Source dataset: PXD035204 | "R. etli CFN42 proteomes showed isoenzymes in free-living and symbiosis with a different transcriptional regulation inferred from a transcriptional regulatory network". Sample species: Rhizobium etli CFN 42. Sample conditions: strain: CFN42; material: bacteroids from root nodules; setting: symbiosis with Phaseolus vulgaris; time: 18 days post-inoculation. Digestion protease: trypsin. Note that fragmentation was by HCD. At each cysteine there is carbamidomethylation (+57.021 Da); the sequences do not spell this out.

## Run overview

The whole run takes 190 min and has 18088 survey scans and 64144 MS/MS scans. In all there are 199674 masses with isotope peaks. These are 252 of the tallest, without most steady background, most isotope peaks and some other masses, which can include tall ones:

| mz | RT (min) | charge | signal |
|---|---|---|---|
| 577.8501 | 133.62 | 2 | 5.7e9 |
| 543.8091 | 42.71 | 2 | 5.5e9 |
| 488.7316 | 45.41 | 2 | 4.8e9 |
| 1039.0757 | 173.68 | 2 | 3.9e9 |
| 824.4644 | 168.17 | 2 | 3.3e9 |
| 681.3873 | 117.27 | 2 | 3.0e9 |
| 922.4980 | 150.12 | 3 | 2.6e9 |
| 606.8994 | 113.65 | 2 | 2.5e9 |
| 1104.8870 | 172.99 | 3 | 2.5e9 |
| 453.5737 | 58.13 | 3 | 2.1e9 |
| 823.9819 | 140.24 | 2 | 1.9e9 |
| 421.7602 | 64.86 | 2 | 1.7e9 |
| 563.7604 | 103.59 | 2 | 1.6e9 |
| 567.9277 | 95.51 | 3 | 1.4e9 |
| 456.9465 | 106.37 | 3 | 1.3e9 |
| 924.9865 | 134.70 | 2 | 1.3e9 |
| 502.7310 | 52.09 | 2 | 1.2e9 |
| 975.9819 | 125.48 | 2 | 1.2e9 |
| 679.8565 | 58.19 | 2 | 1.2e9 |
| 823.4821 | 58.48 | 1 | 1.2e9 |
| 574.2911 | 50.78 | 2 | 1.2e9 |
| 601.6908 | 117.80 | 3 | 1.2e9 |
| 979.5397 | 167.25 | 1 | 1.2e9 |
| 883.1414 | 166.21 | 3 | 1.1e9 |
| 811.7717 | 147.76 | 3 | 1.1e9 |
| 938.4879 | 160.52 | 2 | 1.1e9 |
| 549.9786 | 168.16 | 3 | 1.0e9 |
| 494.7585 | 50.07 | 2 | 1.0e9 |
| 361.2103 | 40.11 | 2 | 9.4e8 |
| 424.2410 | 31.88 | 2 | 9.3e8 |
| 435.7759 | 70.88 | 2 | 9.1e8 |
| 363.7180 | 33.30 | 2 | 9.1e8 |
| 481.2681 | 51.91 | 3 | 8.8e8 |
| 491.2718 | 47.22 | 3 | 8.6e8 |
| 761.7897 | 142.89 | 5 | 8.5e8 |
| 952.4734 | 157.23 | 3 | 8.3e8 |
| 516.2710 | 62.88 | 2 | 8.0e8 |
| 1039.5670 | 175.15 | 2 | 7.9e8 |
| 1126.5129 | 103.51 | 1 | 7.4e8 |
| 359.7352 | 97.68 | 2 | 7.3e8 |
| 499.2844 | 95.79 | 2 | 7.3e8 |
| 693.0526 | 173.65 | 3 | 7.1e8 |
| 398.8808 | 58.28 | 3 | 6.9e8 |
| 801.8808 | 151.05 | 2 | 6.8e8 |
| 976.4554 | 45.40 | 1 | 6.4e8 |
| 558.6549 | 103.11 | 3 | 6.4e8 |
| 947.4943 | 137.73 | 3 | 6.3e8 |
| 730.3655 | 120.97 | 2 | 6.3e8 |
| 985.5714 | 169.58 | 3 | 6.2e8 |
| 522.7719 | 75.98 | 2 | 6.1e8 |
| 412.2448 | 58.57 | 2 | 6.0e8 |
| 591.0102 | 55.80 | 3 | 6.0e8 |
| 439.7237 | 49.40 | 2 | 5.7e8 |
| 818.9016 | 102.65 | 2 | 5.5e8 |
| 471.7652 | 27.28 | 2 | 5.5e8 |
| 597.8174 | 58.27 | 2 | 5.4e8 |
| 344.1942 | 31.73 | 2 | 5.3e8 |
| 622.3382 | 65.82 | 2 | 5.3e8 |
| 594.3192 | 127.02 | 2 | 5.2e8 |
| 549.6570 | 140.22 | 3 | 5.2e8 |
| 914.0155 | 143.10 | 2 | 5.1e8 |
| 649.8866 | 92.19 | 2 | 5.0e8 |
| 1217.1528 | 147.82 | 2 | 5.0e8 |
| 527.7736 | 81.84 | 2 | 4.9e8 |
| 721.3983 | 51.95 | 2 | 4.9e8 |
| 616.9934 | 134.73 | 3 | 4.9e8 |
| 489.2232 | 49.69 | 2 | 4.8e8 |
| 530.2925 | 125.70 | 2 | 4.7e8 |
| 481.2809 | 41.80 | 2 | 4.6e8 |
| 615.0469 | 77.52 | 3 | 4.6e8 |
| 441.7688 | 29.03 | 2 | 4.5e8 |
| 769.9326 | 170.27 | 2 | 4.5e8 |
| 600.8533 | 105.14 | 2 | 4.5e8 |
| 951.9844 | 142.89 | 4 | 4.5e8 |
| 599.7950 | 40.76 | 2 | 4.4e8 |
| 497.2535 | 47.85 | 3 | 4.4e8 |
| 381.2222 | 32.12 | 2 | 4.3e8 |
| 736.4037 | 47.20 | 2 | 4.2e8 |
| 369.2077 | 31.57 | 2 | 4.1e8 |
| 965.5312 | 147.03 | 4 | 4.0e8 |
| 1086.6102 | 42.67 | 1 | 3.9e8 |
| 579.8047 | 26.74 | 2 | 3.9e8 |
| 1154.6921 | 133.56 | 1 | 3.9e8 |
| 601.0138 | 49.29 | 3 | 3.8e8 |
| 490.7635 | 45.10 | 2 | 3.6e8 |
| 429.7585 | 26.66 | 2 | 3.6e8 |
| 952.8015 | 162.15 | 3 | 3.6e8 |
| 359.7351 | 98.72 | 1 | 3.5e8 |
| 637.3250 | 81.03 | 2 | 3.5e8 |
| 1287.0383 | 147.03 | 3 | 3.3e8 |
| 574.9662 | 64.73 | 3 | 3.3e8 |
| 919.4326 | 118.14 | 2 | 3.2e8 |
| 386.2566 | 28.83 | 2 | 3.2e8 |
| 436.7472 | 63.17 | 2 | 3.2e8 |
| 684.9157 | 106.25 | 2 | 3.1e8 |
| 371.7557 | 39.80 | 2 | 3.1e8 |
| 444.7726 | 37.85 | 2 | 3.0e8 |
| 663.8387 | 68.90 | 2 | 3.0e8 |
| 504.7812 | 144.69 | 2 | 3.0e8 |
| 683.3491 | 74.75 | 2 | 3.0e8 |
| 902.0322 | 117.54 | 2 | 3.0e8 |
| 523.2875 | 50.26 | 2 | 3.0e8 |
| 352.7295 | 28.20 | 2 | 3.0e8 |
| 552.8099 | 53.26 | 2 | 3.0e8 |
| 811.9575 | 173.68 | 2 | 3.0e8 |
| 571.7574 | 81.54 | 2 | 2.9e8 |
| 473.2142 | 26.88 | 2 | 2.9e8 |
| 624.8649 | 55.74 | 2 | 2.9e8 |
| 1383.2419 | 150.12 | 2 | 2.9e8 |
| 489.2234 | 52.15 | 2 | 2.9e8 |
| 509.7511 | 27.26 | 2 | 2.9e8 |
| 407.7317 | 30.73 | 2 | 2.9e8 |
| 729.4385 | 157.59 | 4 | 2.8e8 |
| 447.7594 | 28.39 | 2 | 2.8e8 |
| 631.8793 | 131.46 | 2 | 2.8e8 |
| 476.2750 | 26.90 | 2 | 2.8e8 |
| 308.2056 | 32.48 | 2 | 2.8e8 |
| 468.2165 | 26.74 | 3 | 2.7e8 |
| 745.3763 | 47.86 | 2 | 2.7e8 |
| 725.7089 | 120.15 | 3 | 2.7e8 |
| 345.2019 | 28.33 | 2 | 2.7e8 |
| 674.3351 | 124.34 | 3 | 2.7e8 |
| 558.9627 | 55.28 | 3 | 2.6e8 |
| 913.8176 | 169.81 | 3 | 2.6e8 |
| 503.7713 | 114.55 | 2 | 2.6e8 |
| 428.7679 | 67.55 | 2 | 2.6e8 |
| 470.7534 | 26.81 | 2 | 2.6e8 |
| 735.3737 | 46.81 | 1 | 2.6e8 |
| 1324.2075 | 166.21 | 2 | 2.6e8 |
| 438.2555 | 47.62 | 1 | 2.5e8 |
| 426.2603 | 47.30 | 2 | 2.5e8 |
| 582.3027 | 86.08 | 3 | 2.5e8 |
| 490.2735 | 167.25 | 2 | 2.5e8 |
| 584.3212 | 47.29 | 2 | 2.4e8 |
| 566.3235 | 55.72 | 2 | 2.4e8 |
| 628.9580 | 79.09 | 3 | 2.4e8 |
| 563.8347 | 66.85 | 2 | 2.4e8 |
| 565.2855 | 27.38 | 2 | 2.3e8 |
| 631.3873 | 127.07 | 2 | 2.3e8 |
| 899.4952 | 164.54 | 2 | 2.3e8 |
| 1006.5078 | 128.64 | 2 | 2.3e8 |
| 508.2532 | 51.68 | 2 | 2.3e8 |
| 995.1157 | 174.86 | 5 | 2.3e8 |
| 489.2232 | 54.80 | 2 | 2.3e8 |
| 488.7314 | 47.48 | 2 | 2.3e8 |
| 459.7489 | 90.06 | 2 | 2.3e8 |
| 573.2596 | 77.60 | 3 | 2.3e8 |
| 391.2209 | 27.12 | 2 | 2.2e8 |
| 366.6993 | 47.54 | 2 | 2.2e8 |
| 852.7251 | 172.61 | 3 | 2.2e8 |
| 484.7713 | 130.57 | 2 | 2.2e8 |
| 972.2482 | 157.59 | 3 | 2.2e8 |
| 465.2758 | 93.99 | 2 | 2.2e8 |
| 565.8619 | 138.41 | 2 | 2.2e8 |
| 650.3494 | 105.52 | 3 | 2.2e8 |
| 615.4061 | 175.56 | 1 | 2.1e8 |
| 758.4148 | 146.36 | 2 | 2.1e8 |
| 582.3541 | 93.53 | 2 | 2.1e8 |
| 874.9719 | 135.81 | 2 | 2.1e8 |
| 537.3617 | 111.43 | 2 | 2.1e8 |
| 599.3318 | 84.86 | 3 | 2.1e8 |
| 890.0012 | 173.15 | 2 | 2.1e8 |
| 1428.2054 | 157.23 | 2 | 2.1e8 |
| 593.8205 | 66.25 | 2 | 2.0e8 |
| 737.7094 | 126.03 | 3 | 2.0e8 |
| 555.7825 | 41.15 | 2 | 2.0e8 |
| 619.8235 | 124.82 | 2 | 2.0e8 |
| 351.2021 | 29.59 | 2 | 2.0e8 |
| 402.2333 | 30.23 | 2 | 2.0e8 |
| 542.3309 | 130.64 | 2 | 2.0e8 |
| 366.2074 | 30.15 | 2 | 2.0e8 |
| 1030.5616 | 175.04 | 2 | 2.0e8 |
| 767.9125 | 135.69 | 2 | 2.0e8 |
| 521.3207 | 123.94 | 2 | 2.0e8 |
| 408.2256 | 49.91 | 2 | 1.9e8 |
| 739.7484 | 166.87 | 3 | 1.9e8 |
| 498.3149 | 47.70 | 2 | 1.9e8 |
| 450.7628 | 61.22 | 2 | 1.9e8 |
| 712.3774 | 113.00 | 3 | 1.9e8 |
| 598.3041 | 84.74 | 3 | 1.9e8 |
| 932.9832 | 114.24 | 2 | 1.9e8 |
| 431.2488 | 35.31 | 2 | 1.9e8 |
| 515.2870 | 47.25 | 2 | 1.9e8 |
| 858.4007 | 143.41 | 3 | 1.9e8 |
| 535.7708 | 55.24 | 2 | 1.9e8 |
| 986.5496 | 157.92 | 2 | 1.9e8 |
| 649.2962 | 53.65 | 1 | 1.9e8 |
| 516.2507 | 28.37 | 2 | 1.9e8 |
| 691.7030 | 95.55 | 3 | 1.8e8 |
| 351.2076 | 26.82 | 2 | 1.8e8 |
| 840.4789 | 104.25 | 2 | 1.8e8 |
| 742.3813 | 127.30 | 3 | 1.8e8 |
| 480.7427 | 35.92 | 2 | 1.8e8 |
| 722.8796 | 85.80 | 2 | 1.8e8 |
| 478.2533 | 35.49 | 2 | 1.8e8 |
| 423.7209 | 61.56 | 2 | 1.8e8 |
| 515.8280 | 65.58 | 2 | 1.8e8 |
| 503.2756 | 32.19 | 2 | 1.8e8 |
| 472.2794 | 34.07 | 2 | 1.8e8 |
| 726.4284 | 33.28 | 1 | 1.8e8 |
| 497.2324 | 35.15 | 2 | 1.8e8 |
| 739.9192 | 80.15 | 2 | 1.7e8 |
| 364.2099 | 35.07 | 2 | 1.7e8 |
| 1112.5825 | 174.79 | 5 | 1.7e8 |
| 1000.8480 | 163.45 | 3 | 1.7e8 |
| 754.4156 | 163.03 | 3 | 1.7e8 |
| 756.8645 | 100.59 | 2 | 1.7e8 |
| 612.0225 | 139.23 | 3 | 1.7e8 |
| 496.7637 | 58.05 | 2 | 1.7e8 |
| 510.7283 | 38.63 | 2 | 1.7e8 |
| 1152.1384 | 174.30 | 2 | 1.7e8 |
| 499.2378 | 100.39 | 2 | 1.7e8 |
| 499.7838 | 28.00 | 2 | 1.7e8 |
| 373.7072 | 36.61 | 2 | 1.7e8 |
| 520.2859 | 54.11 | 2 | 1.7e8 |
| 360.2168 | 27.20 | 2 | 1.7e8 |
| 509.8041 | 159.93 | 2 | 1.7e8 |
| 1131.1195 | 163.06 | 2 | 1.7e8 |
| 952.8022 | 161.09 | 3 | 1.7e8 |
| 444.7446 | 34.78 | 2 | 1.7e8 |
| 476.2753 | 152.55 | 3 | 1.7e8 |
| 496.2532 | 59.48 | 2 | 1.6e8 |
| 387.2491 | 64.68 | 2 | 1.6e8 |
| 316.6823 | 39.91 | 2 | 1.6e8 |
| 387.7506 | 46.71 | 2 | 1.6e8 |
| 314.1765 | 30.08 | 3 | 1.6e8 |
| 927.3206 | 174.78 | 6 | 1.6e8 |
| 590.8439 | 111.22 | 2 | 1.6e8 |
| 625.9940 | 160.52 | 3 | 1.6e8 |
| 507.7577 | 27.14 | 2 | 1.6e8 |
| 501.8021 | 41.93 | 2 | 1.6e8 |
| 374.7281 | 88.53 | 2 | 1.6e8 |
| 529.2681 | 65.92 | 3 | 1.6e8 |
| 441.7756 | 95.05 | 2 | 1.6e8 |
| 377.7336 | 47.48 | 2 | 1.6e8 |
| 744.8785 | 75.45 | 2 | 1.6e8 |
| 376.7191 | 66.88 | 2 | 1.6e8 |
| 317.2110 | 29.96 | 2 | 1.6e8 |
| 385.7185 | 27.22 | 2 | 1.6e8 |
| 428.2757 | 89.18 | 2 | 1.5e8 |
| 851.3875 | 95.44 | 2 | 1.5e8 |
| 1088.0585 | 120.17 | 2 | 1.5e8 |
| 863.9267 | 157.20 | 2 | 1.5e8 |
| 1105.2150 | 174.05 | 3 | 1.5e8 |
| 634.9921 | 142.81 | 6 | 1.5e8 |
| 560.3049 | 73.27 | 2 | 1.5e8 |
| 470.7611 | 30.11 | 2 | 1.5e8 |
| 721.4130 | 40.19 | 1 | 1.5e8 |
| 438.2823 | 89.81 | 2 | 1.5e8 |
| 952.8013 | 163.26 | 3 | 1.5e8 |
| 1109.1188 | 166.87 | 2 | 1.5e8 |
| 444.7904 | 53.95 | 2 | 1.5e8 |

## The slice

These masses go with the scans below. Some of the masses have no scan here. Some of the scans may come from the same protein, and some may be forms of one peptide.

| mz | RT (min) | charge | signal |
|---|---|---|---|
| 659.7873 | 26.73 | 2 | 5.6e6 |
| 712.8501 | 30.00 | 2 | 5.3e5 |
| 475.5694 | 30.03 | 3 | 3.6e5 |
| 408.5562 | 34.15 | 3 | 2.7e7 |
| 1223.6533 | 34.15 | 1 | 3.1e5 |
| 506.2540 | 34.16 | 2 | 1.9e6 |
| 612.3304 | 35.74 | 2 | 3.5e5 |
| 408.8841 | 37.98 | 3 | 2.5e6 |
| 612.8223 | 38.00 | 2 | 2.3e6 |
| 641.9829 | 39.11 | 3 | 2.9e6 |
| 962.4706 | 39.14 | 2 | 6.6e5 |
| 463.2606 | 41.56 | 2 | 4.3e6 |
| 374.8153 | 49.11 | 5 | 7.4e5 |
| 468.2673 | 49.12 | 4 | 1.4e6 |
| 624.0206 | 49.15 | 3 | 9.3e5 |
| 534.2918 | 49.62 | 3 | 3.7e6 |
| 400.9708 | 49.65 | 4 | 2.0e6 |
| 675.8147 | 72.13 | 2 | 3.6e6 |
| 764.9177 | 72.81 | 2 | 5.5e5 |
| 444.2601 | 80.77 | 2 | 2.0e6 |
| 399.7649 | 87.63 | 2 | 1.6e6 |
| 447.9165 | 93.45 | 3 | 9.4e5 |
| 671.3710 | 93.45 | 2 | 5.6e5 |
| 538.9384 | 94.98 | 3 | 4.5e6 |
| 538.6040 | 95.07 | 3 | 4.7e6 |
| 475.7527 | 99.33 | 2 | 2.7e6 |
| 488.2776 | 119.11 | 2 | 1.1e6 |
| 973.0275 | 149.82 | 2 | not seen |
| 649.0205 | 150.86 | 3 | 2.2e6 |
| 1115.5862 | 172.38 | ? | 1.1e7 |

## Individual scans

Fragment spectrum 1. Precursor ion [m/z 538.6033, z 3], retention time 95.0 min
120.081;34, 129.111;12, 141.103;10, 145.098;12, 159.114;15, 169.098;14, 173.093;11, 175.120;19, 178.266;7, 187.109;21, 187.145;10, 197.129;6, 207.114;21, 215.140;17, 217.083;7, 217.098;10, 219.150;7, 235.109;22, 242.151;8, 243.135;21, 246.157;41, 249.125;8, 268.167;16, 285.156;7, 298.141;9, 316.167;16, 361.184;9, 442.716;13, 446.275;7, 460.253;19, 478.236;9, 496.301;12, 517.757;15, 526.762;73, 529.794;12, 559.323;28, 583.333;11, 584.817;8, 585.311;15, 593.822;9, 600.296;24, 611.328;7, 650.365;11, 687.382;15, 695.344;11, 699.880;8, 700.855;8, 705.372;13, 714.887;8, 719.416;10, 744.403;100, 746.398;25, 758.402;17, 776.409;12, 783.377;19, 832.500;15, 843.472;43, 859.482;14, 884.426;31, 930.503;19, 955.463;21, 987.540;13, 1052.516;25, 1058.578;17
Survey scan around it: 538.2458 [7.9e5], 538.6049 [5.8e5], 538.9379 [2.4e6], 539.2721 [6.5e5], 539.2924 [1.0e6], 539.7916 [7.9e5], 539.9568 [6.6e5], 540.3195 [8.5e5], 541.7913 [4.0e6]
Interpretation: ATLEFPATGDDHLAR
Probability: 99%
Protein: DNA mismatch repair protein MutL (mutL, Q2KBX7)
Peak assignments: 120.081 imm F, 145.098 a2, 173.093 b2, 175.120 y1, 246.157 y2, 268.167 b3-H2O, 316.167 int(FPA), 442.716 y8++, 478.236 y9++, 496.301 y4, 517.757 y10-H2O++, 526.762 y10++, 600.296 y11++, 611.328 y5, 783.377 y7, 884.426 y8, 955.463 y9, 1052.516 y10
Likely interfering peptide: FSVGQVVDAR, 2+, precursor 539.29. Ions: 235.109 b2, 361.184 y3, 460.253 y4, 559.323 y5, 687.382 y6, 744.403 y7, 843.472 y8, 930.503 y9

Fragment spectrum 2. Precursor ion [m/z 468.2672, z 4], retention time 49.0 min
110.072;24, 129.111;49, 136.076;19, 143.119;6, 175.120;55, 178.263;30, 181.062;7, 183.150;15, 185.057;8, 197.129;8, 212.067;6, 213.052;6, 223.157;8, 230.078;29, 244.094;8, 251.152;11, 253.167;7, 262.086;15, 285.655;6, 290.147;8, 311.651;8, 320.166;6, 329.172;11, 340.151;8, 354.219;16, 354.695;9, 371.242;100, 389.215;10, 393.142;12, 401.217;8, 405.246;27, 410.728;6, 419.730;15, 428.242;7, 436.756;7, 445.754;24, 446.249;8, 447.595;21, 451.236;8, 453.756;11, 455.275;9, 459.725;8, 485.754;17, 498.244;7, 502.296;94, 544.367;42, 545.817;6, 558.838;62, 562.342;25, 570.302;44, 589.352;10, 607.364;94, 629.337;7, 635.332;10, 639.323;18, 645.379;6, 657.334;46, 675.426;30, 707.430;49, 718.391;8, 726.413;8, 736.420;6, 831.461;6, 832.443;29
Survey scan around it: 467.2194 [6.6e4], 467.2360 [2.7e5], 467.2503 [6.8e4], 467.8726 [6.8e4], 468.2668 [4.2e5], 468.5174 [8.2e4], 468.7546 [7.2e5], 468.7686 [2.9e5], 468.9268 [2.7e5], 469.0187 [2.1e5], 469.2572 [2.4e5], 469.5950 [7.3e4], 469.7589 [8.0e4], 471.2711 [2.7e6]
Interpretation: LRGQDSPILVRPHPER
Probability: 99%
Protein: Plasmid partitioning protein RepBb (repBb, Q2K287)
Peak assignments: 110.072 imm H, 175.120 y1, 244.094 int(QD), 253.167 b2-NH3, 285.655 b5++, 320.166 b6-H2O++, 329.172 b6++, 401.217 y3, 405.246 y10+++, 445.754 y7++, 455.275 b4, 502.296 y8++, 558.838 y9++, 570.302 b5, 607.364 y10++, 629.337 a6, 635.332 y5, 639.323 b6-H2O, 657.334 b6, 726.413 b13-H2O++

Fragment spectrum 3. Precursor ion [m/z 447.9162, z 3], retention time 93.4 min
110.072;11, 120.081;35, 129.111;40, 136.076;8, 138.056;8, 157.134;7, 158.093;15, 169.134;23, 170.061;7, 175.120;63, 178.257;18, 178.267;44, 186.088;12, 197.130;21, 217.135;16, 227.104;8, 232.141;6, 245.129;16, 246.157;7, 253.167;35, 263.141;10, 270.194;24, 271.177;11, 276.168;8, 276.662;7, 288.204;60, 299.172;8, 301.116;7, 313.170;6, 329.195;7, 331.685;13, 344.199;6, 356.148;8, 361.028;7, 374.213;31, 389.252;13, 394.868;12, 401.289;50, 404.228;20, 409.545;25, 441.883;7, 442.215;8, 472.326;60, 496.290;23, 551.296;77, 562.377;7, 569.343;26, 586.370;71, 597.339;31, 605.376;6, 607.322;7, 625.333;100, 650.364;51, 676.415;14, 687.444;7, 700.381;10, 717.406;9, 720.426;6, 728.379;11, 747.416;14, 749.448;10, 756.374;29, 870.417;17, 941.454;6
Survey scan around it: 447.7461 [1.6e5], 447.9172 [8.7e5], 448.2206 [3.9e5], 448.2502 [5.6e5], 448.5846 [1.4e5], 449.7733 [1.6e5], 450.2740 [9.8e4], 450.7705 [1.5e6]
Interpretation: LRPEEMNALLR
Probability: 99%
Protein: DNA mismatch repair protein MutL (mutL, Q2KBX7)
Peak assignments: 158.093 y1-NH3, 175.120 y1, 186.088 int(NA), 227.104 int(PE), 253.167 b2-NH3, 270.194 b2, 271.177 y2-NH3, 288.204 y2, 299.172 int(NAL), 313.170 b5++, 356.148 int(PEE), 401.289 y3, 472.326 y4, 496.290 b4, 569.343 y5-NH3, 586.370 y5, 597.339 a5, 607.322 b5-H2O, 625.333 b5, 700.381 y6-NH3, 717.406 y6, 728.379 a6, 756.374 b6, 870.417 b7, 941.454 b8
Likely interfering peptide: FPVFATGR, 2+, precursor 447.75. Ions: 232.141 y2, 245.129 b2, 344.199 b3, 404.228 y4, 551.296 y5, 650.364 y6, 747.416 y7

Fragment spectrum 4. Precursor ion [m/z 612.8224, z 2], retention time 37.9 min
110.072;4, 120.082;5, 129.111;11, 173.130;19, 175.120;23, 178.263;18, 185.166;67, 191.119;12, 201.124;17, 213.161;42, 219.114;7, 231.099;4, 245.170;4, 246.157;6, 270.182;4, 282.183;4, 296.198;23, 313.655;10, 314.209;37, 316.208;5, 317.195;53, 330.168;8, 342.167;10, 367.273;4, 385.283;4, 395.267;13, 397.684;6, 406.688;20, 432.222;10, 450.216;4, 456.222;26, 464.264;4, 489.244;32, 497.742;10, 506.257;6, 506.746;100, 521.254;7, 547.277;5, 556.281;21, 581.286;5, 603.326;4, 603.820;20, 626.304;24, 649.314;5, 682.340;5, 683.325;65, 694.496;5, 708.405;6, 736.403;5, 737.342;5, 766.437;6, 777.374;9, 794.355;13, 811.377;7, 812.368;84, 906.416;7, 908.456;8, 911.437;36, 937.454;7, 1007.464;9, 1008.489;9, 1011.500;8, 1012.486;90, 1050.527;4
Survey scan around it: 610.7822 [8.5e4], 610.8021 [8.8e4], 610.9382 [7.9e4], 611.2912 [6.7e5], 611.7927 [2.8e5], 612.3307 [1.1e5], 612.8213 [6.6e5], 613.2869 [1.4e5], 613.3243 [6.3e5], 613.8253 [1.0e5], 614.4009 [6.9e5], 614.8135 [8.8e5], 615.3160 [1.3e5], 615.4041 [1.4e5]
Interpretation: LVTVEGHGN[Deamidated]AAR
Probability: 99%
Protein: Protein-L-isoaspartate O-methyltransferase (pcm1, Q2K984)
Peak assignments: 110.072 imm H, 173.130 int(VT-CO), 175.120 y1, 185.166 a2, 201.124 int(VT), 213.161 b2, 246.157 y2, 296.198 b3-H2O, 313.655 y6++, 314.209 b3, 317.195 y3, 330.168 int(TVE), 342.167 y7++, 395.267 b4-H2O, 397.684 y8-H2O++, 406.688 y8++, 432.222 y4, 456.222 y9++, 489.244 y5, 497.742 y10-H2O++, 506.746 y10++, 547.277 y11-H2O++, 556.281 y11++, 603.820 precursor-H2O++, 626.304 y6, 683.325 y7, 708.405 a7, 736.403 b7, 794.355 y8-H2O, 812.368 y8, 908.456 b9, 911.437 y9, 1012.486 y10, 1050.527 b11

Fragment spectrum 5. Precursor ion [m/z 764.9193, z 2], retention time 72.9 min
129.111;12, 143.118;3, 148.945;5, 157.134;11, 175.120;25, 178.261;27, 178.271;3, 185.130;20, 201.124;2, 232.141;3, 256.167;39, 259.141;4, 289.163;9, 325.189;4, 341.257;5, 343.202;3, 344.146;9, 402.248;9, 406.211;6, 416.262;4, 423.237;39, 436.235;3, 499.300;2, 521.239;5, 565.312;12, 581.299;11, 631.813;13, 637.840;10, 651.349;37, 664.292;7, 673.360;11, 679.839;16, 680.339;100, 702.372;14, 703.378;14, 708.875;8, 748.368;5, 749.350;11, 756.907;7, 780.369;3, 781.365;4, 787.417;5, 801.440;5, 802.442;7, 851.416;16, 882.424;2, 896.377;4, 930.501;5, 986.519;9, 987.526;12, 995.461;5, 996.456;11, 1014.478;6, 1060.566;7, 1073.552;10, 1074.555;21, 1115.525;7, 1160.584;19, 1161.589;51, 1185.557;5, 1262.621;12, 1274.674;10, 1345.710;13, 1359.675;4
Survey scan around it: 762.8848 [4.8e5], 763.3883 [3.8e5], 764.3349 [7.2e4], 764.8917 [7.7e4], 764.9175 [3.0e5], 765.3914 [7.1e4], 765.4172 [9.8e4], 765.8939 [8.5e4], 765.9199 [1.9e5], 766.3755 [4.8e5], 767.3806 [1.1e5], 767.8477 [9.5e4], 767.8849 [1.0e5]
Interpretation: IAALSSGQVHYINR
Probability: 99%
Protein: Probable peptide ABC transporter, substrate-binding protein (RHE_PC00130, Q2K1H6)
Peak assignments: 157.134 a2, 175.120 y1, 185.130 b2, 256.167 b3, 289.163 y2, 343.202 int(AALS), 402.248 y3, 565.312 y4, 702.372 y5, 801.440 y6, 986.519 y8, 1073.552 y9, 1160.584 y10

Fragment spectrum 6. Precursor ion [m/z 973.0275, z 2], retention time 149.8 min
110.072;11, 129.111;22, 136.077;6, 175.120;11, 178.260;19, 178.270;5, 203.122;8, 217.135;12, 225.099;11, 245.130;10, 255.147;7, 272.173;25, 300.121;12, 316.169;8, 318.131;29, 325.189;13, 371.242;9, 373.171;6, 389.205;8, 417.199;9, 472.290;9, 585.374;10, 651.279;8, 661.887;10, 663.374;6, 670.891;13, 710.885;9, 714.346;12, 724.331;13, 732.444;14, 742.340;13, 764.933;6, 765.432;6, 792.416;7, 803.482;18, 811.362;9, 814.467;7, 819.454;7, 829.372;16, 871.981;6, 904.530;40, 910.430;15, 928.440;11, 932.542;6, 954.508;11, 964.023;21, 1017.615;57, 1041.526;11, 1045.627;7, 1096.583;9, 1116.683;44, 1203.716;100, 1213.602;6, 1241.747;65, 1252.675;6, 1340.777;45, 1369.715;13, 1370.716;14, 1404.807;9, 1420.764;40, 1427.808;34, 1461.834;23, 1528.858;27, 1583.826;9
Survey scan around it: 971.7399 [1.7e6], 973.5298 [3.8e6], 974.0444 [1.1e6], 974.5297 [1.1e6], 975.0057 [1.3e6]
Interpretation: TTDVTSHSVLTAFLTVPR
Probability: 99%
Protein: Protein-L-isoaspartate O-methyltransferase (pcm1, Q2K984)
Peak assignments: 110.072 imm H, 175.120 y1, 225.099 int(SH), 255.147 y2-NH3, 272.173 y2, 300.121 b3-H2O, 318.131 b3, 371.242 y3, 389.205 a4, 417.199 b4, 472.290 y4, 585.374 y5, 661.887 y12-H2O++, 670.891 y12++, 714.346 a7, 724.331 b7-H2O, 732.444 y6, 742.340 b7, 764.933 y14++, 765.432 y14++ 13C, 803.482 y7, 811.362 b8-H2O, 814.467 y15++, 829.372 b8, 871.981 y16++, 904.530 y8, 910.430 b9-H2O, 928.440 b9, 964.023 precursor-H2O++, 1017.615 y9, 1041.526 b10, 1116.683 y10, 1203.716 y11, 1213.602 b12, 1340.777 y12, 1427.808 y13, 1528.858 y14

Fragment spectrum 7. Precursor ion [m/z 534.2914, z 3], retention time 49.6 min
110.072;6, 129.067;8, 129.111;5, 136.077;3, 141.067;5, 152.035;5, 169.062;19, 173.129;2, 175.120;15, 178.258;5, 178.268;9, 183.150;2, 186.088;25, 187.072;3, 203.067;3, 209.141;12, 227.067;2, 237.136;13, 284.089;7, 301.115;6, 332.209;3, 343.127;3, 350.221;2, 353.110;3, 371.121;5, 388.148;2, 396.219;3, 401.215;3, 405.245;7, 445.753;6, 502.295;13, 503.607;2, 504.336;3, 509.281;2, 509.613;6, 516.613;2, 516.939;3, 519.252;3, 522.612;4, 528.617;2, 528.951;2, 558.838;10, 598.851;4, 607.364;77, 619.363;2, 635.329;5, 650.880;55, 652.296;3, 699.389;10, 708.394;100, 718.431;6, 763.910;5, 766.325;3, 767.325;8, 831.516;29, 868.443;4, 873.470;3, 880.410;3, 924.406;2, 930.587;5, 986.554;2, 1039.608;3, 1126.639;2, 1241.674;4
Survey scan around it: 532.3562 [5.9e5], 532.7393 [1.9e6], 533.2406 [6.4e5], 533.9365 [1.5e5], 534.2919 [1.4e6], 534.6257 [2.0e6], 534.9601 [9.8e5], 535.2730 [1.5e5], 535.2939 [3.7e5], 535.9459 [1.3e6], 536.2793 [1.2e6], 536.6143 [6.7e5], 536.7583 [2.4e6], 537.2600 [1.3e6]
Compared with scan 2, this peptide measures about 269.19 Da lighter. Shared peaks include scan 2's y1, y3, y5, y7++, y8++, y9++ and y10++. Moved by the same mass: scan 2's b4 to 186.088 (b2 here), b5 to 301.115 (b3 here), b6 to 388.148 (b4 here).
Interpretation: GQDSPILVRPHPER
Probability: 99%
Protein: Plasmid partitioning protein RepBb (repBb, Q2K287)
Peak assignments: 110.072 imm H, 169.062 b2-NH3, 175.120 y1, 186.088 b2, 203.067 int(DS), 284.089 b3-NH3, 301.115 b3, 371.121 b4-NH3, 388.148 b4, 396.219 y6++, 401.215 y3, 445.753 y7++, 502.295 y8++, 528.617 precursor-NH3+++, 528.951 precursor-NH3+++ 13C, 558.838 y9++, 598.851 y10-NH3++, 607.364 y10++, 635.329 y5, 650.880 y11++, 699.389 y12-H2O++, 708.394 y12++, 763.910 y13-NH3++, 873.470 y7-NH3, 986.554 y8-NH3

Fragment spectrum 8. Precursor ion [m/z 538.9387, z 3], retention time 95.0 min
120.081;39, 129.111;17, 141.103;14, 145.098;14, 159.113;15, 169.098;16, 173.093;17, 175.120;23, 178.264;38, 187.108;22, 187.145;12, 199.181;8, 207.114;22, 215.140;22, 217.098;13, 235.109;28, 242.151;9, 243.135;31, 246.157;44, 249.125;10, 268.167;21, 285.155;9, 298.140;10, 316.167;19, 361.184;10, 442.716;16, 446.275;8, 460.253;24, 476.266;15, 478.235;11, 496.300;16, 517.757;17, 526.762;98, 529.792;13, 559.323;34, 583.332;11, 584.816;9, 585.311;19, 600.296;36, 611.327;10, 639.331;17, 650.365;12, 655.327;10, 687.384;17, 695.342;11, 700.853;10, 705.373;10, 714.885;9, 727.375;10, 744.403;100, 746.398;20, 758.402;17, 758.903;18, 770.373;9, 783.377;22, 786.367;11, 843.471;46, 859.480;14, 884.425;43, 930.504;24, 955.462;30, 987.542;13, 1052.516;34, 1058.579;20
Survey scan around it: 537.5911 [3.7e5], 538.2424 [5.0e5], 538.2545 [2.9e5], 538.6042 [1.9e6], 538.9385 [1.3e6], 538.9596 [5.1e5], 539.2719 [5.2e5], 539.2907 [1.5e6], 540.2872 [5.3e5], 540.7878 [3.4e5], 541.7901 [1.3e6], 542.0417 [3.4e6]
Interpretation: ATLEFPATGDDHLAR via the M+1 peak
Probability: 99%
Protein: DNA mismatch repair protein MutL (mutL, Q2KBX7)
Peak assignments: 120.081 imm F, 145.098 a2, 173.093 b2, 175.120 y1, 246.157 y2, 268.167 b3-H2O, 316.167 int(FPA), 442.716 y8++, 478.235 y9++, 496.300 y4, 517.757 y10-H2O++, 526.762 y10++, 600.296 y11++, 611.327 y5, 783.377 y7, 884.425 y8, 955.462 y9, 1052.516 y10

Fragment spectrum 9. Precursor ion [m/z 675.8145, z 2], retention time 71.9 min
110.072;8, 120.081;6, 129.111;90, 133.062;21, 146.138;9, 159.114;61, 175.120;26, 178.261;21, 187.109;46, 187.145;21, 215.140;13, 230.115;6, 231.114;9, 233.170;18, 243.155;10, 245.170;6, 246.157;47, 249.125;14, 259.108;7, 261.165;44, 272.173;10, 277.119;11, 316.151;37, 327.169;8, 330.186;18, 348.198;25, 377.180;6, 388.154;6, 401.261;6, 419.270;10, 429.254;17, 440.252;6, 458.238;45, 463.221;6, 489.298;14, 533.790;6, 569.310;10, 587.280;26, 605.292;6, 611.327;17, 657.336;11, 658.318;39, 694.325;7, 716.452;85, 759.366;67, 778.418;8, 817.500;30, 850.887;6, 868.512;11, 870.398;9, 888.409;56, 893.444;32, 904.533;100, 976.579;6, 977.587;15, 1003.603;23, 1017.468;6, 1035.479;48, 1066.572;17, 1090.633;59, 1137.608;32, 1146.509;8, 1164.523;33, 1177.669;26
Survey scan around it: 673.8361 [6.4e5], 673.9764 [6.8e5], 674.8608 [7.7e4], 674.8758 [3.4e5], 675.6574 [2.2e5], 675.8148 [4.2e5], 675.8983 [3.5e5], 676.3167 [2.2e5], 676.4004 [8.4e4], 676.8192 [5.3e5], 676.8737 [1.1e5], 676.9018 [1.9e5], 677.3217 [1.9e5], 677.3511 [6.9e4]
Interpretation: SVEFETAEPDAR
Probability: 99%
Protein: Plasmid partitioning protein RepBb (repBb, Q2K287)
Peak assignments: 120.081 imm F, 159.114 a2, 175.120 y1, 187.109 b2, 246.157 y2, 316.151 b3, 458.238 y4, 463.221 b4, 587.280 y5, 658.318 y6, 759.366 y7, 870.398 y8-H2O, 888.409 y8, 1017.468 y9-H2O, 1035.479 y9, 1146.509 y10-H2O, 1164.523 y10

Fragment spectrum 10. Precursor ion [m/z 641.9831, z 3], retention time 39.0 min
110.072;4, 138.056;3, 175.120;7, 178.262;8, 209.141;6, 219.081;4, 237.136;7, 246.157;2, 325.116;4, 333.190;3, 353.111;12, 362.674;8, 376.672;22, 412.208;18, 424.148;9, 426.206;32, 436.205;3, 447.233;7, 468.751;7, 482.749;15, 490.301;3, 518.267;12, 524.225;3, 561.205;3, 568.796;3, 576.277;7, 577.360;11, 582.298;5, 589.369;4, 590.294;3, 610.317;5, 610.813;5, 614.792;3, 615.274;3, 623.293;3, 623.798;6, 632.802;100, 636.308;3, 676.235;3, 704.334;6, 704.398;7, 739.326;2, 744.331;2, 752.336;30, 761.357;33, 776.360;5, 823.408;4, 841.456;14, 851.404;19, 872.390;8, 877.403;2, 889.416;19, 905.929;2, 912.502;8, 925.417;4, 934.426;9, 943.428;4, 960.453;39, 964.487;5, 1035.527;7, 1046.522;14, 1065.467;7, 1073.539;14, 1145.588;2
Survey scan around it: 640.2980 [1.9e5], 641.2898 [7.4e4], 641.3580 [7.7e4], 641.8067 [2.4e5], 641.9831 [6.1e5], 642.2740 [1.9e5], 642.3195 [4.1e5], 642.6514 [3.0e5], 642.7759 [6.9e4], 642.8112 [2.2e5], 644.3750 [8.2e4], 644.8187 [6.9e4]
Interpretation: LDDRDHVIAQGQENSAR
Probability: 99%
Protein: Plasmid partitioning protein RepBb (repBb, Q2K287)
Peak assignments: 110.072 imm H, 175.120 y1, 209.141 int(HV-CO), 237.136 int(HV), 246.157 y2, 333.190 y3, 376.672 b6++, 426.206 b7++, 436.205 y8-H2O++, 447.233 y4, 482.749 b8++, 518.267 b9++, 524.225 int(DRDH), 576.277 y5, 582.298 b10++, 610.813 b11++, 615.274 b5, 636.308 precursor-NH3+++, 704.334 y6, 744.331 y7-NH3, 752.336 b6, 761.357 y7, 823.408 a7, 851.404 b7, 872.390 y8-NH3, 889.416 y8, 905.929 y16++, 943.428 y9-NH3, 960.453 y9, 964.487 b8, 1035.527 b9, 1073.539 y10

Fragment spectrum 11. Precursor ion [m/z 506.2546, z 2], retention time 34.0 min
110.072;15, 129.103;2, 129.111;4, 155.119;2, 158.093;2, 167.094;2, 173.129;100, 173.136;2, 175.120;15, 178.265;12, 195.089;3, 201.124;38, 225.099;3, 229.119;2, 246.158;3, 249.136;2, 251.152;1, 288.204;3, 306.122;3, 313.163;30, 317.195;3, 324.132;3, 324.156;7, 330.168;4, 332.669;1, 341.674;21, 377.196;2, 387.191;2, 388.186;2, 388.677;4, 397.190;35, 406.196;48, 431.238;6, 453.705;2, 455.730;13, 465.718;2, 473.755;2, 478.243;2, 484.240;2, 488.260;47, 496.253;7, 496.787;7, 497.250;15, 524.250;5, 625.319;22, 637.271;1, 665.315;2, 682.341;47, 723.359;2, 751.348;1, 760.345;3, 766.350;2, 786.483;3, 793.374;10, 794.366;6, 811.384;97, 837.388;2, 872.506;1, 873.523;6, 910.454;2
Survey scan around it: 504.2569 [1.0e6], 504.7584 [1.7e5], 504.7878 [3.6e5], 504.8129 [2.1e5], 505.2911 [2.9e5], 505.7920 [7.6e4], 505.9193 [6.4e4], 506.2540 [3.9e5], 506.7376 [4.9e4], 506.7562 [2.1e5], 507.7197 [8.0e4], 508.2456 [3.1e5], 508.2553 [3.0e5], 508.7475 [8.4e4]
Compared with scan 4, this peptide measures about 213.14 Da lighter. The peaks in common include that scan's y1, y2 and y3. Moved by the same mass: that scan's b11 to 837.388 (b9 here).
Interpretation: TVEGHGNAAR
Probability: 99%
Protein: Protein-L-isoaspartate O-methyltransferase (pcm1, Q2K984)
Peak assignments: 110.072 imm H, 158.093 y1-NH3, 167.094 int(GH-CO), 173.129 a2, 175.120 y1, 195.089 int(GH), 201.124 b2, 229.119 int(VE), 246.158 y2, 306.122 int(EGH-H2O), 313.163 y6++, 317.195 y3, 324.132 int(EGH), 330.168 b3, 341.674 y7++, 387.191 b4, 397.190 y8-H2O++, 406.196 y8++, 431.238 y4, 455.730 y9++, 488.260 y5, 496.253 a5, 497.250 precursor-H2O++, 524.250 b5, 625.319 y6, 665.315 y7-NH3, 682.341 y7, 766.350 b8, 793.374 y8-H2O, 811.384 y8, 837.388 b9, 910.454 y9

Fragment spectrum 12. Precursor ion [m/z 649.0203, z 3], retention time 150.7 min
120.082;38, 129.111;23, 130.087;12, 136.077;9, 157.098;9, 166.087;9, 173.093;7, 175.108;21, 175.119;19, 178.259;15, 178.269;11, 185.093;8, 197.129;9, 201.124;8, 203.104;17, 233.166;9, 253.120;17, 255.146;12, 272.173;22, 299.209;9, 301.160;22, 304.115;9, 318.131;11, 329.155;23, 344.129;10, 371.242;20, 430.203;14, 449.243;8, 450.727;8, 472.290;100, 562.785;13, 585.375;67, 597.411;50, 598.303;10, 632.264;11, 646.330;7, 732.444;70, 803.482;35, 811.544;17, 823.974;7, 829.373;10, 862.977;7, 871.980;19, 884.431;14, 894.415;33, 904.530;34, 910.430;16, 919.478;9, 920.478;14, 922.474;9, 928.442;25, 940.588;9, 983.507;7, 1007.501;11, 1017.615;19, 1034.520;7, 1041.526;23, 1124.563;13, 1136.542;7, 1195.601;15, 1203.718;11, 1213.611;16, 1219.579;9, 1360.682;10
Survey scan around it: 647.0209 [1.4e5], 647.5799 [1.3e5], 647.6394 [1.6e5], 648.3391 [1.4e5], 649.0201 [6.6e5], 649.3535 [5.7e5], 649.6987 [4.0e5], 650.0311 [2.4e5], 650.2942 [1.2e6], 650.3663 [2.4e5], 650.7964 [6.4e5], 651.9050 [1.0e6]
The same neutral mass as scan 6, in a different charge state. The peaks in common include that scan's y4, y5, y6, y7, y8, y9, y11 and y16++.
Interpretation: TTDVTSHSVLTAFLTVPR
Probability: 99%
Protein: Protein-L-isoaspartate O-methyltransferase (pcm1, Q2K984)
Peak assignments: 120.082 imm F, 173.093 int(TA), 175.108 a2, 175.119 y1, 185.093 b2-H2O, 197.129 int(VP), 201.124 int(VT), 203.104 b2, 255.146 y2-NH3, 272.173 y2, 318.131 b3, 371.242 y3, 472.290 y4, 562.785 b11-H2O++, 585.375 y5, 598.303 b12-H2O++, 732.444 y6, 803.482 y7, 829.373 b8, 862.977 y16-H2O++, 871.980 y16++, 904.530 y8, 910.430 b9-H2O, 928.442 b9, 1017.615 y9, 1041.526 b10, 1124.563 b11-H2O, 1195.601 b12-H2O, 1203.718 y11, 1213.611 b12, 1360.682 b13

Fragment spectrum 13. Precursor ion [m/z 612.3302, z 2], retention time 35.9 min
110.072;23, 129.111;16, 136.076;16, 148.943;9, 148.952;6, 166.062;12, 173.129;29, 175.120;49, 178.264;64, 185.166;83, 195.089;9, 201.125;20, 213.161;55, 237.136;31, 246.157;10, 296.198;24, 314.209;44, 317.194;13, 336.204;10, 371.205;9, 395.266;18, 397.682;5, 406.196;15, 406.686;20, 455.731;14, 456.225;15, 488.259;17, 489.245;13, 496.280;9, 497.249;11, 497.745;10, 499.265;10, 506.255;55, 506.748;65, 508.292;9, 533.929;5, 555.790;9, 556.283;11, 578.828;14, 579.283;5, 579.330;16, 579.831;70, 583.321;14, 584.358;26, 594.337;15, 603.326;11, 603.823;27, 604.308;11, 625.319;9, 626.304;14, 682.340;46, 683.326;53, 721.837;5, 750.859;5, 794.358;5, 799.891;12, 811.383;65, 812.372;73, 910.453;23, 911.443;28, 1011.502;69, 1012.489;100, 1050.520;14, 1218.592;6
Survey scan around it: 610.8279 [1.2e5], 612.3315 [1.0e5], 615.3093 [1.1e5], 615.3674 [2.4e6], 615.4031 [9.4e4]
Compared with scan 4, this peptide measures about 0.98 Da lighter. The peaks in common include scan 4's b2, b3, y1, y2 and y3. Moved by the same mass, divided by the ion's charge: scan 4's y5 to 488.259, y6 to 625.319, y7 to 682.340, y8 to 811.383, y8++ to 406.196.
Interpretation: LVTVEGHGNAAR
Probability: 99%
Protein: Protein-L-isoaspartate O-methyltransferase (pcm1, Q2K984)
Peak assignments: 110.072 imm H, 173.129 int(VT-CO), 175.120 y1, 185.166 a2, 195.089 int(GH), 201.125 int(VT), 213.161 b2, 246.157 y2, 296.198 b3-H2O, 314.209 b3, 317.194 y3, 395.266 b4-H2O, 397.682 y8-NH3++, 406.196 y8++, 455.731 y9++, 488.259 y5, 497.249 y10-H2O++, 497.745 y10-NH3++, 506.255 y10++, 555.790 y11++, 603.326 precursor-H2O++, 603.823 precursor-NH3++, 625.319 y6, 682.340 y7, 794.358 y8-NH3, 811.383 y8, 910.453 y9, 1011.502 y10

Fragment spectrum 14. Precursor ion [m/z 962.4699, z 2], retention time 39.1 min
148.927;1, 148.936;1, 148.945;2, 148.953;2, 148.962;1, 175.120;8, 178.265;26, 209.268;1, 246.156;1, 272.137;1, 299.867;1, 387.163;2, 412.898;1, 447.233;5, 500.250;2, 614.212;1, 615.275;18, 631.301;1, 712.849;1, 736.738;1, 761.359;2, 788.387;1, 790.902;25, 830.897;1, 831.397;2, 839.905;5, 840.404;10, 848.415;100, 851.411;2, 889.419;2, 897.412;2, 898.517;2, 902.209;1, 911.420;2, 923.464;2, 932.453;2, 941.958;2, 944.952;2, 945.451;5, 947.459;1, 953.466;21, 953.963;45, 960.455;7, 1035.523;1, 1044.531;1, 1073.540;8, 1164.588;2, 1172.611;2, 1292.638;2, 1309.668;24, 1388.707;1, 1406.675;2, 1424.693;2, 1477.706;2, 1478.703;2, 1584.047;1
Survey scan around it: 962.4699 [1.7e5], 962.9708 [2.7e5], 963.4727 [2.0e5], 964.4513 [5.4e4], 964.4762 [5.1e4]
Same neutral mass as scan 10, at another charge and at about the same time. Shared peaks include scan 10's b9, y1, y2, y4, y7, y8, y9 and y10.
Interpretation: LDDRDHVIAQGQENSAR
Probability: 99%
Protein: Plasmid partitioning protein RepBb (repBb, Q2K287)
Peak assignments: 175.120 y1, 246.156 y2, 272.137 int(DR), 387.163 int(DDR), 447.233 y4, 500.250 b4, 615.275 b5, 712.849 y13++, 761.359 y7, 790.902 y14++, 830.897 b15-H2O++, 831.397 b15-H2O++ 13C, 839.905 b15++, 840.404 b15++ 13C, 848.415 y15++, 851.411 b7, 889.419 y8, 897.412 y16-NH3++, 947.459 b8-NH3, 953.466 precursor-H2O++, 953.963 precursor-NH3++, 960.455 y9, 1035.523 b9, 1073.540 y10, 1172.611 y11, 1292.638 y12-NH3, 1309.668 y12, 1406.675 y13-H2O, 1424.693 y13, 1477.706 b13, 1478.703 b13 13C

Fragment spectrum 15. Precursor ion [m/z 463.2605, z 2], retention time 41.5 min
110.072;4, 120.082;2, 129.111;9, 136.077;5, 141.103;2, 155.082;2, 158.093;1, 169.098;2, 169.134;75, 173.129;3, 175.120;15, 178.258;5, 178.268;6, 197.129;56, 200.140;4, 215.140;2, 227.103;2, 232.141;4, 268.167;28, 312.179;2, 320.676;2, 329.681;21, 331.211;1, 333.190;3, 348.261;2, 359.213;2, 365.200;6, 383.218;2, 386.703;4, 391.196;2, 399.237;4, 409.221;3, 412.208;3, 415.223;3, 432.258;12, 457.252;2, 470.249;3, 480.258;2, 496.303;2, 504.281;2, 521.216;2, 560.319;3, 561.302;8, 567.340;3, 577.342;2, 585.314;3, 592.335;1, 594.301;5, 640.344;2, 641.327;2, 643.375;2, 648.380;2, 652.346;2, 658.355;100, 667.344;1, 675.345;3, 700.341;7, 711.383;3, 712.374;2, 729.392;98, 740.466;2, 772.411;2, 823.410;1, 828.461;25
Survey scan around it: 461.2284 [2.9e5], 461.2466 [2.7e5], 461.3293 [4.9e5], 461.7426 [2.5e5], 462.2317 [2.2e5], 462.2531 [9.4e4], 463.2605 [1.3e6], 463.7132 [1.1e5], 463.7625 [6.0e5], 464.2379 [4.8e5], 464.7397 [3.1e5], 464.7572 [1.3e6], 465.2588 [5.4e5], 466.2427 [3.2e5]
Interpretation: PVAPETVGR
Probability: 99%
Protein: DNA mismatch repair protein MutL (mutL, Q2KBX7)
Peak assignments: 141.103 int(AP-CO), 158.093 y1-NH3, 169.098 int(AP), 169.134 a2, 175.120 y1, 197.129 b2, 227.103 int(PE), 232.141 y2, 268.167 b3, 320.676 y6-H2O++, 329.681 y6++, 331.211 y3, 365.200 y7++, 432.258 y4, 561.302 y5, 640.344 y6-H2O, 641.327 y6-NH3, 658.355 y6, 711.383 y7-H2O, 729.392 y7, 828.461 y8

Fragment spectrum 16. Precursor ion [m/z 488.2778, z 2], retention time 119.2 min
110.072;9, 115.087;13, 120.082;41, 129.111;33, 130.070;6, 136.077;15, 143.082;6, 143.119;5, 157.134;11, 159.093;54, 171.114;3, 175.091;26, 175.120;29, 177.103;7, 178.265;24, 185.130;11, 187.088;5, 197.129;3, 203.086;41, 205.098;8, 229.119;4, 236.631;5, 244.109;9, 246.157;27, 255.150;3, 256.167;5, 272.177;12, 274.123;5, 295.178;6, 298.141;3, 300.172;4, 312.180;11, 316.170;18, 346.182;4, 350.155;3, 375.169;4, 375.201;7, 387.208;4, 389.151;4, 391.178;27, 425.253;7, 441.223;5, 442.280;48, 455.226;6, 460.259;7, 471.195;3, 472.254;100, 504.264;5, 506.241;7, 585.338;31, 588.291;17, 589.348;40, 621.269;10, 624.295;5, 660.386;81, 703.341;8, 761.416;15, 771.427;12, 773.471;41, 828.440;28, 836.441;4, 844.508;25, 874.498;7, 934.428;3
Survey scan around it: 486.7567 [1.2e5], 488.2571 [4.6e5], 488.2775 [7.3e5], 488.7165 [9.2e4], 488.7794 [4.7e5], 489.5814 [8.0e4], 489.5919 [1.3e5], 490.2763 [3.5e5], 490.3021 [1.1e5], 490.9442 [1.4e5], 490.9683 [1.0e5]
Interpretation: MAIAFPAVR
Probability: 99%
Protein: DNA mismatch repair protein MutL (mutL, Q2KBX7)
Peak assignments: 120.082 imm F, 175.091 a2, 175.120 y1, 203.086 b2, 256.167 int(AIA), 295.178 y5++, 316.170 b3, 387.208 b4, 425.253 y4-NH3, 442.280 y4, 589.348 y5, 660.386 y6, 773.471 y7, 844.508 y8

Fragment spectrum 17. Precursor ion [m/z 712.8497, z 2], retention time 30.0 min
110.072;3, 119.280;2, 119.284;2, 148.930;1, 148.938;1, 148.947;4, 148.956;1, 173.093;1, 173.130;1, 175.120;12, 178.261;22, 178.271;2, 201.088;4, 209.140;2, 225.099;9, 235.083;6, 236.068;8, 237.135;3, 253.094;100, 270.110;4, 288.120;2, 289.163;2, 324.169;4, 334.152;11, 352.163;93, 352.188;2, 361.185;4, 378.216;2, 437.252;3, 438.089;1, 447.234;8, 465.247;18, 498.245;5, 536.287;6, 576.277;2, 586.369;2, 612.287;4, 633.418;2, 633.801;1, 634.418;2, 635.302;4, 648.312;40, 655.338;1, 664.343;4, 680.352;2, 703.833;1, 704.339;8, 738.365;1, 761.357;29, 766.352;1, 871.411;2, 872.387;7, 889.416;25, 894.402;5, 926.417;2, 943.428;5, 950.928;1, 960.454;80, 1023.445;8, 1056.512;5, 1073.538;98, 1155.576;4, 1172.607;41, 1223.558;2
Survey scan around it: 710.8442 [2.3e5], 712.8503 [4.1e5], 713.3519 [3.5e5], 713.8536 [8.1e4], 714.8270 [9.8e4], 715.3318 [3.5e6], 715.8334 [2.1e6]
Compared with scan 14, the neutral mass is about 499.24 Da lighter. The peaks in common include scan 14's y1, y4, y7, y8, y9, y10 and y11. Shifted by that mass: that scan's b7 to 352.163 (b3 here), b9 to 536.287 (b5 here).
Interpretation: DHVIAQGQENSAR
Probability: 99%
Protein: Plasmid partitioning protein RepBb (repBb, Q2K287)
Peak assignments: 110.072 imm H, 175.120 y1, 209.140 int(HV-CO), 225.099 a2, 235.083 b2-H2O, 237.135 int(HV), 253.094 b2, 324.169 a3, 334.152 b3-H2O, 352.163 b3, 361.185 b7++, 437.252 a4, 447.234 y4, 465.247 b4, 536.287 b5, 576.277 y5, 655.338 y12++, 664.343 b6, 704.339 y6, 761.357 y7, 871.411 y8-H2O, 872.387 y8-NH3, 889.416 y8, 943.428 y9-NH3, 960.454 y9, 1056.512 y10-NH3, 1073.538 y10, 1155.576 y11-NH3, 1172.607 y11

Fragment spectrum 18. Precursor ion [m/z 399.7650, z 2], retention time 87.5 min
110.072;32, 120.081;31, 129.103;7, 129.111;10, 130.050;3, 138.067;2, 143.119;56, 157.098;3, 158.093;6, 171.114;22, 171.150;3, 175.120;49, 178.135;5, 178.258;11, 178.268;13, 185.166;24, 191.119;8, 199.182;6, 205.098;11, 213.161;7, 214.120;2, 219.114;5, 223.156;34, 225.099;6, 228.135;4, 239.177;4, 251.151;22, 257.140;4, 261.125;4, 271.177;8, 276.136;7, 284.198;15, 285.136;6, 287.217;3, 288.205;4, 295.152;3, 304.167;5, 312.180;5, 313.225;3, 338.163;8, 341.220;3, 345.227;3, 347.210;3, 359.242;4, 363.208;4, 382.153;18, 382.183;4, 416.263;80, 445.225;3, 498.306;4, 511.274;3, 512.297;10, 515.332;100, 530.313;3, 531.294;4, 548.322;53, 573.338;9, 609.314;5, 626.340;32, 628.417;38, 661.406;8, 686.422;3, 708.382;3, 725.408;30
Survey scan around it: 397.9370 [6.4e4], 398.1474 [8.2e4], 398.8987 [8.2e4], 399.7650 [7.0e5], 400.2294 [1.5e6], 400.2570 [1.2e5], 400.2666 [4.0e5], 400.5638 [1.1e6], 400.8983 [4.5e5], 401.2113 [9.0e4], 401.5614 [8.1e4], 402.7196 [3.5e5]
Interpretation: GLIVGAIR
Probability: 99%
Protein: DNA mismatch repair protein MutL (mutL, Q2KBX7)
Peak assignments: 129.103 int(VG-CO), 143.119 a2, 157.098 int(VG), 158.093 y1-NH3, 171.114 b2, 175.120 y1, 185.166 int(IV-CO), 213.161 int(IV), 228.135 int(VGA), 271.177 y2-NH3, 284.198 b3, 288.205 y2, 341.220 int(IVGA), 359.242 y3, 416.263 y4, 498.306 y5-NH3, 515.332 y5, 628.417 y6
Likely interfering peptide: VAFGVVNLSHR, 3+, precursor 400.23. Ions: 312.180 y2, 512.297 y4, 573.338 b6, 626.340 y5, 725.408 y6

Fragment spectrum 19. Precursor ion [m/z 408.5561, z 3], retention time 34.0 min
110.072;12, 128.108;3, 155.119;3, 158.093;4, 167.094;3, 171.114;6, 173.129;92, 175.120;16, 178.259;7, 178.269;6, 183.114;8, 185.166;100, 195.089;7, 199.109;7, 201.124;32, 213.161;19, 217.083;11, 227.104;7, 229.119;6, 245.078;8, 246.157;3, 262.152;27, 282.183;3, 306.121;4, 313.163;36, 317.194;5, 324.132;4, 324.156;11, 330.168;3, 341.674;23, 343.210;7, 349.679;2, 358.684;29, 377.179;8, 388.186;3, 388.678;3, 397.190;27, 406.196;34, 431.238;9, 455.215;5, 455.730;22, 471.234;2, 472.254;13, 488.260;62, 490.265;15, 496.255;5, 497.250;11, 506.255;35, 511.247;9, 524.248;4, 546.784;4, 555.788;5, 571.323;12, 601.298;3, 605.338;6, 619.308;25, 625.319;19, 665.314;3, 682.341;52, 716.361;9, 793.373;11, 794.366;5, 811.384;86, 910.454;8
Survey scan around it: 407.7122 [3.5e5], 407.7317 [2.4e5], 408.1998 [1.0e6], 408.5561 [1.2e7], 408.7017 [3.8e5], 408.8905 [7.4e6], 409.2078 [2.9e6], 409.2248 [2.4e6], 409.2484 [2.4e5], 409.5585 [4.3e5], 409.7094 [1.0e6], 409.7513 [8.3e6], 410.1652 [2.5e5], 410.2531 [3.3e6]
Same neutral mass as scan 13, in a different charge state, but 2 min earlier. The peaks in common include that scan's y6, y7, y8, y8++, y9, y9++, y10++ and y11++.
Interpretation: LVTVEGHGNAAR
Probability: 99%
Protein: Protein-L-isoaspartate O-methyltransferase (pcm1, Q2K984)
Peak assignments: 110.072 imm H, 158.093 y1-NH3, 167.094 int(GH-CO), 173.129 int(VT-CO), 175.120 y1, 183.114 int(VT-H2O), 185.166 a2, 195.089 int(GH), 201.124 int(VT), 213.161 b2, 229.119 int(VE), 246.157 y2, 306.121 int(EGH-H2O), 313.163 y6++, 317.194 y3, 324.132 int(EGH), 330.168 int(TVE), 341.674 y7++, 397.190 y8-H2O++, 406.196 y8++, 431.238 y4, 455.730 y9++, 471.234 y5-NH3, 488.260 y5, 497.250 y10-H2O++, 506.255 y10++, 546.784 y11-H2O++, 555.788 y11++, 625.319 y6, 665.314 y7-NH3, 682.341 y7, 793.373 y8-H2O, 794.366 y8-NH3, 811.384 y8, 910.454 y9

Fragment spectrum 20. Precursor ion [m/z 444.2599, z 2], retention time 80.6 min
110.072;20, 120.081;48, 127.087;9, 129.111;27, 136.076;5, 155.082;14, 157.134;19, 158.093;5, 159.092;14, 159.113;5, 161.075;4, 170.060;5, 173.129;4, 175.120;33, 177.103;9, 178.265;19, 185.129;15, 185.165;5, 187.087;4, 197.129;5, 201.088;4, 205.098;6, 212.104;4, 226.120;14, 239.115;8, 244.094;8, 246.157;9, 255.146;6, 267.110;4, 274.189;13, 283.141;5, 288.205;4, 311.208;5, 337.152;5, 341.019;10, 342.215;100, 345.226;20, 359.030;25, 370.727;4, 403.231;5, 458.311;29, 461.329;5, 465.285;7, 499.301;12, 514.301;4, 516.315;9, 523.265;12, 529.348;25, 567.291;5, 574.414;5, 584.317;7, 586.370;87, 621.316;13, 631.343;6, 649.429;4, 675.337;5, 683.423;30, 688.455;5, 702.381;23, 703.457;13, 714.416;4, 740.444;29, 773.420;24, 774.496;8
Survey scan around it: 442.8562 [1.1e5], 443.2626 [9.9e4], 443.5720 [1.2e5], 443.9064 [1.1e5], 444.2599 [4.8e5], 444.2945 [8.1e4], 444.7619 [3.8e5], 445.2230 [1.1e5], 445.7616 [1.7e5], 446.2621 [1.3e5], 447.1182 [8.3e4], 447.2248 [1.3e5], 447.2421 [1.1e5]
Interpretation: FGPGAIAVR
Probability: 99%
Protein: DNA mismatch repair protein MutL (mutL, Q2KBX7)
Peak assignments: 120.081 imm F, 127.087 int(GP-CO), 155.082 int(GP), 157.134 int(AI-CO), 158.093 y1-NH3, 175.120 y1, 177.103 a2, 185.129 int(AI), 187.087 b2-H2O, 205.098 b2, 212.104 int(GPG), 226.120 int(PGA), 274.189 y2, 283.141 int(GPGA), 342.215 y7++, 345.226 y3, 370.727 y8++, 458.311 y4, 529.348 y5, 586.370 y6, 683.423 y7, 740.444 y8

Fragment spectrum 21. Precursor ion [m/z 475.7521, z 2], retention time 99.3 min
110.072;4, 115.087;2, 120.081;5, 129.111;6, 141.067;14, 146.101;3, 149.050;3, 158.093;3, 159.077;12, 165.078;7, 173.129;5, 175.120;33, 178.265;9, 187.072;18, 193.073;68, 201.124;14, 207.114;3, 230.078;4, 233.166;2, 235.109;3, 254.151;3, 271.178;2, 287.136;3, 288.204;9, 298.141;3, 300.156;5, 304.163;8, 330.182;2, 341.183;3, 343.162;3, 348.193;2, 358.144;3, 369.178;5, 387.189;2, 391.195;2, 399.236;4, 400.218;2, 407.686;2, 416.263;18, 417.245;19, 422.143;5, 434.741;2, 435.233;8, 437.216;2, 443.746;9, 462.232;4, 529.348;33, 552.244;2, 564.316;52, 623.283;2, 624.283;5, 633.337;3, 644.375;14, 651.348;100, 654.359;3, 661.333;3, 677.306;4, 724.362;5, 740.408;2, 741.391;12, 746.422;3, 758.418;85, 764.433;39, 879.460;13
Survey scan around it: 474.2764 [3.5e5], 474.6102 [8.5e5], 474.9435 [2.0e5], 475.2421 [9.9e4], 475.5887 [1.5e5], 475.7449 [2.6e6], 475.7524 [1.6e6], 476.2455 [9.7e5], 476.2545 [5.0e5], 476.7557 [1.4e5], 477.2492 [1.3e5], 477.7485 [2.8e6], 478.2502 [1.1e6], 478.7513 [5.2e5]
Interpretation: ADLSFIER
Probability: 99%
Protein: Plasmid partitioning protein RepBb (repBb, Q2K287)
Peak assignments: 120.081 imm F, 158.093 y1-NH3, 159.077 a2, 173.129 int(LS-CO), 175.120 y1, 187.072 b2, 201.124 int(LS), 207.114 int(SF-CO), 235.109 int(SF), 287.136 y2-NH3, 300.156 b3, 304.163 y2, 330.182 int(LSF-H2O), 348.193 int(LSF), 369.178 b4-H2O, 387.189 b4, 399.236 y3-H2O, 400.218 y3-NH3, 417.245 y3, 564.316 y4, 633.337 y5-H2O, 651.348 y5, 746.422 y6-H2O, 764.433 y6, 879.460 y7

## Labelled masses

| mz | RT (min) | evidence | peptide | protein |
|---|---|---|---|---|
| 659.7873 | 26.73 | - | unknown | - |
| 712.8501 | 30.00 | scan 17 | DHVIAQGQENSAR | repBb |
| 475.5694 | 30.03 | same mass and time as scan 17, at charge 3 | DHVIAQGQENSAR | repBb |
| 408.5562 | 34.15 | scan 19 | LVTVEGHGNAAR | pcm1 |
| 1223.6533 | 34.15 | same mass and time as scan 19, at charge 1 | LVTVEGHGNAAR | pcm1 |
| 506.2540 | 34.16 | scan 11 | TVEGHGNAAR | pcm1 |
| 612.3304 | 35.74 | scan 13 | LVTVEGHGNAAR | pcm1 |
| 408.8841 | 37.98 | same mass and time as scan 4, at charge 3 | LVTVEGHGN[Deamidated]AAR | pcm1 |
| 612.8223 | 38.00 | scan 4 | LVTVEGHGN[Deamidated]AAR | pcm1 |
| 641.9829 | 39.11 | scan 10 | LDDRDHVIAQGQENSAR | repBb |
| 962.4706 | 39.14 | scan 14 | LDDRDHVIAQGQENSAR | repBb |
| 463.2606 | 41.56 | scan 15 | PVAPETVGR | mutL |
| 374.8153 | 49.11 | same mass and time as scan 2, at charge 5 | LRGQDSPILVRPHPER | repBb |
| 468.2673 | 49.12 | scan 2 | LRGQDSPILVRPHPER | repBb |
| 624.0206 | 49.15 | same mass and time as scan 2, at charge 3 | LRGQDSPILVRPHPER | repBb |
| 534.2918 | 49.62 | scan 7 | GQDSPILVRPHPER | repBb |
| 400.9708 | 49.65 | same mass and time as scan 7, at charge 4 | GQDSPILVRPHPER | repBb |
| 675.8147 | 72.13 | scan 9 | SVEFETAEPDAR | repBb |
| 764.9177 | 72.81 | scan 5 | IAALSSGQVHYINR | Probable peptide ABC transporter, substrate-binding protein (Q2K1H6) |
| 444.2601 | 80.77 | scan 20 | FGPGAIAVR | mutL |
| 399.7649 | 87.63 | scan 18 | GLIVGAIR | mutL |
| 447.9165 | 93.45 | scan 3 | LRPEEMNALLR | mutL |
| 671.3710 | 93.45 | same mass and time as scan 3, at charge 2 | LRPEEMNALLR | mutL |
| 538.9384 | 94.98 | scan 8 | ATLEFPATGDDHLAR via the M+1 peak | mutL |
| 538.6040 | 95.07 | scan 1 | ATLEFPATGDDHLAR | mutL |
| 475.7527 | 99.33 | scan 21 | ADLSFIER | repBb |
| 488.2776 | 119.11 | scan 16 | MAIAFPAVR | mutL |
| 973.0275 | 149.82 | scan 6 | TTDVTSHSVLTAFLTVPR | pcm1 |
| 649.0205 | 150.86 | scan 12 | TTDVTSHSVLTAFLTVPR | pcm1 |
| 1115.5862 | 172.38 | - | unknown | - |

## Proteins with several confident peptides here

- Scans 1, 3, 8, 15, 16, 18 and 20: 6 peptides of DNA mismatch repair protein MutL (mutL, Q2KBX7). These scans cover residues 175-183, 192-206, 314-321, 410-418, 505-513 and 567-577 of its 610 residues.
- Scans 2, 7, 9, 10, 14, 17 and 21: 6 peptides of Plasmid partitioning protein RepBb (repBb, Q2K287). These scans cover residues 106-121, 151-175 and 254-265 of its 349 residues.
- Scans 4, 6, 11, 12, 13 and 19: 3 peptides of Protein-L-isoaspartate O-methyltransferase (pcm1, Q2K984). These scans cover residues 18-35 and 175-186 of its 221 residues.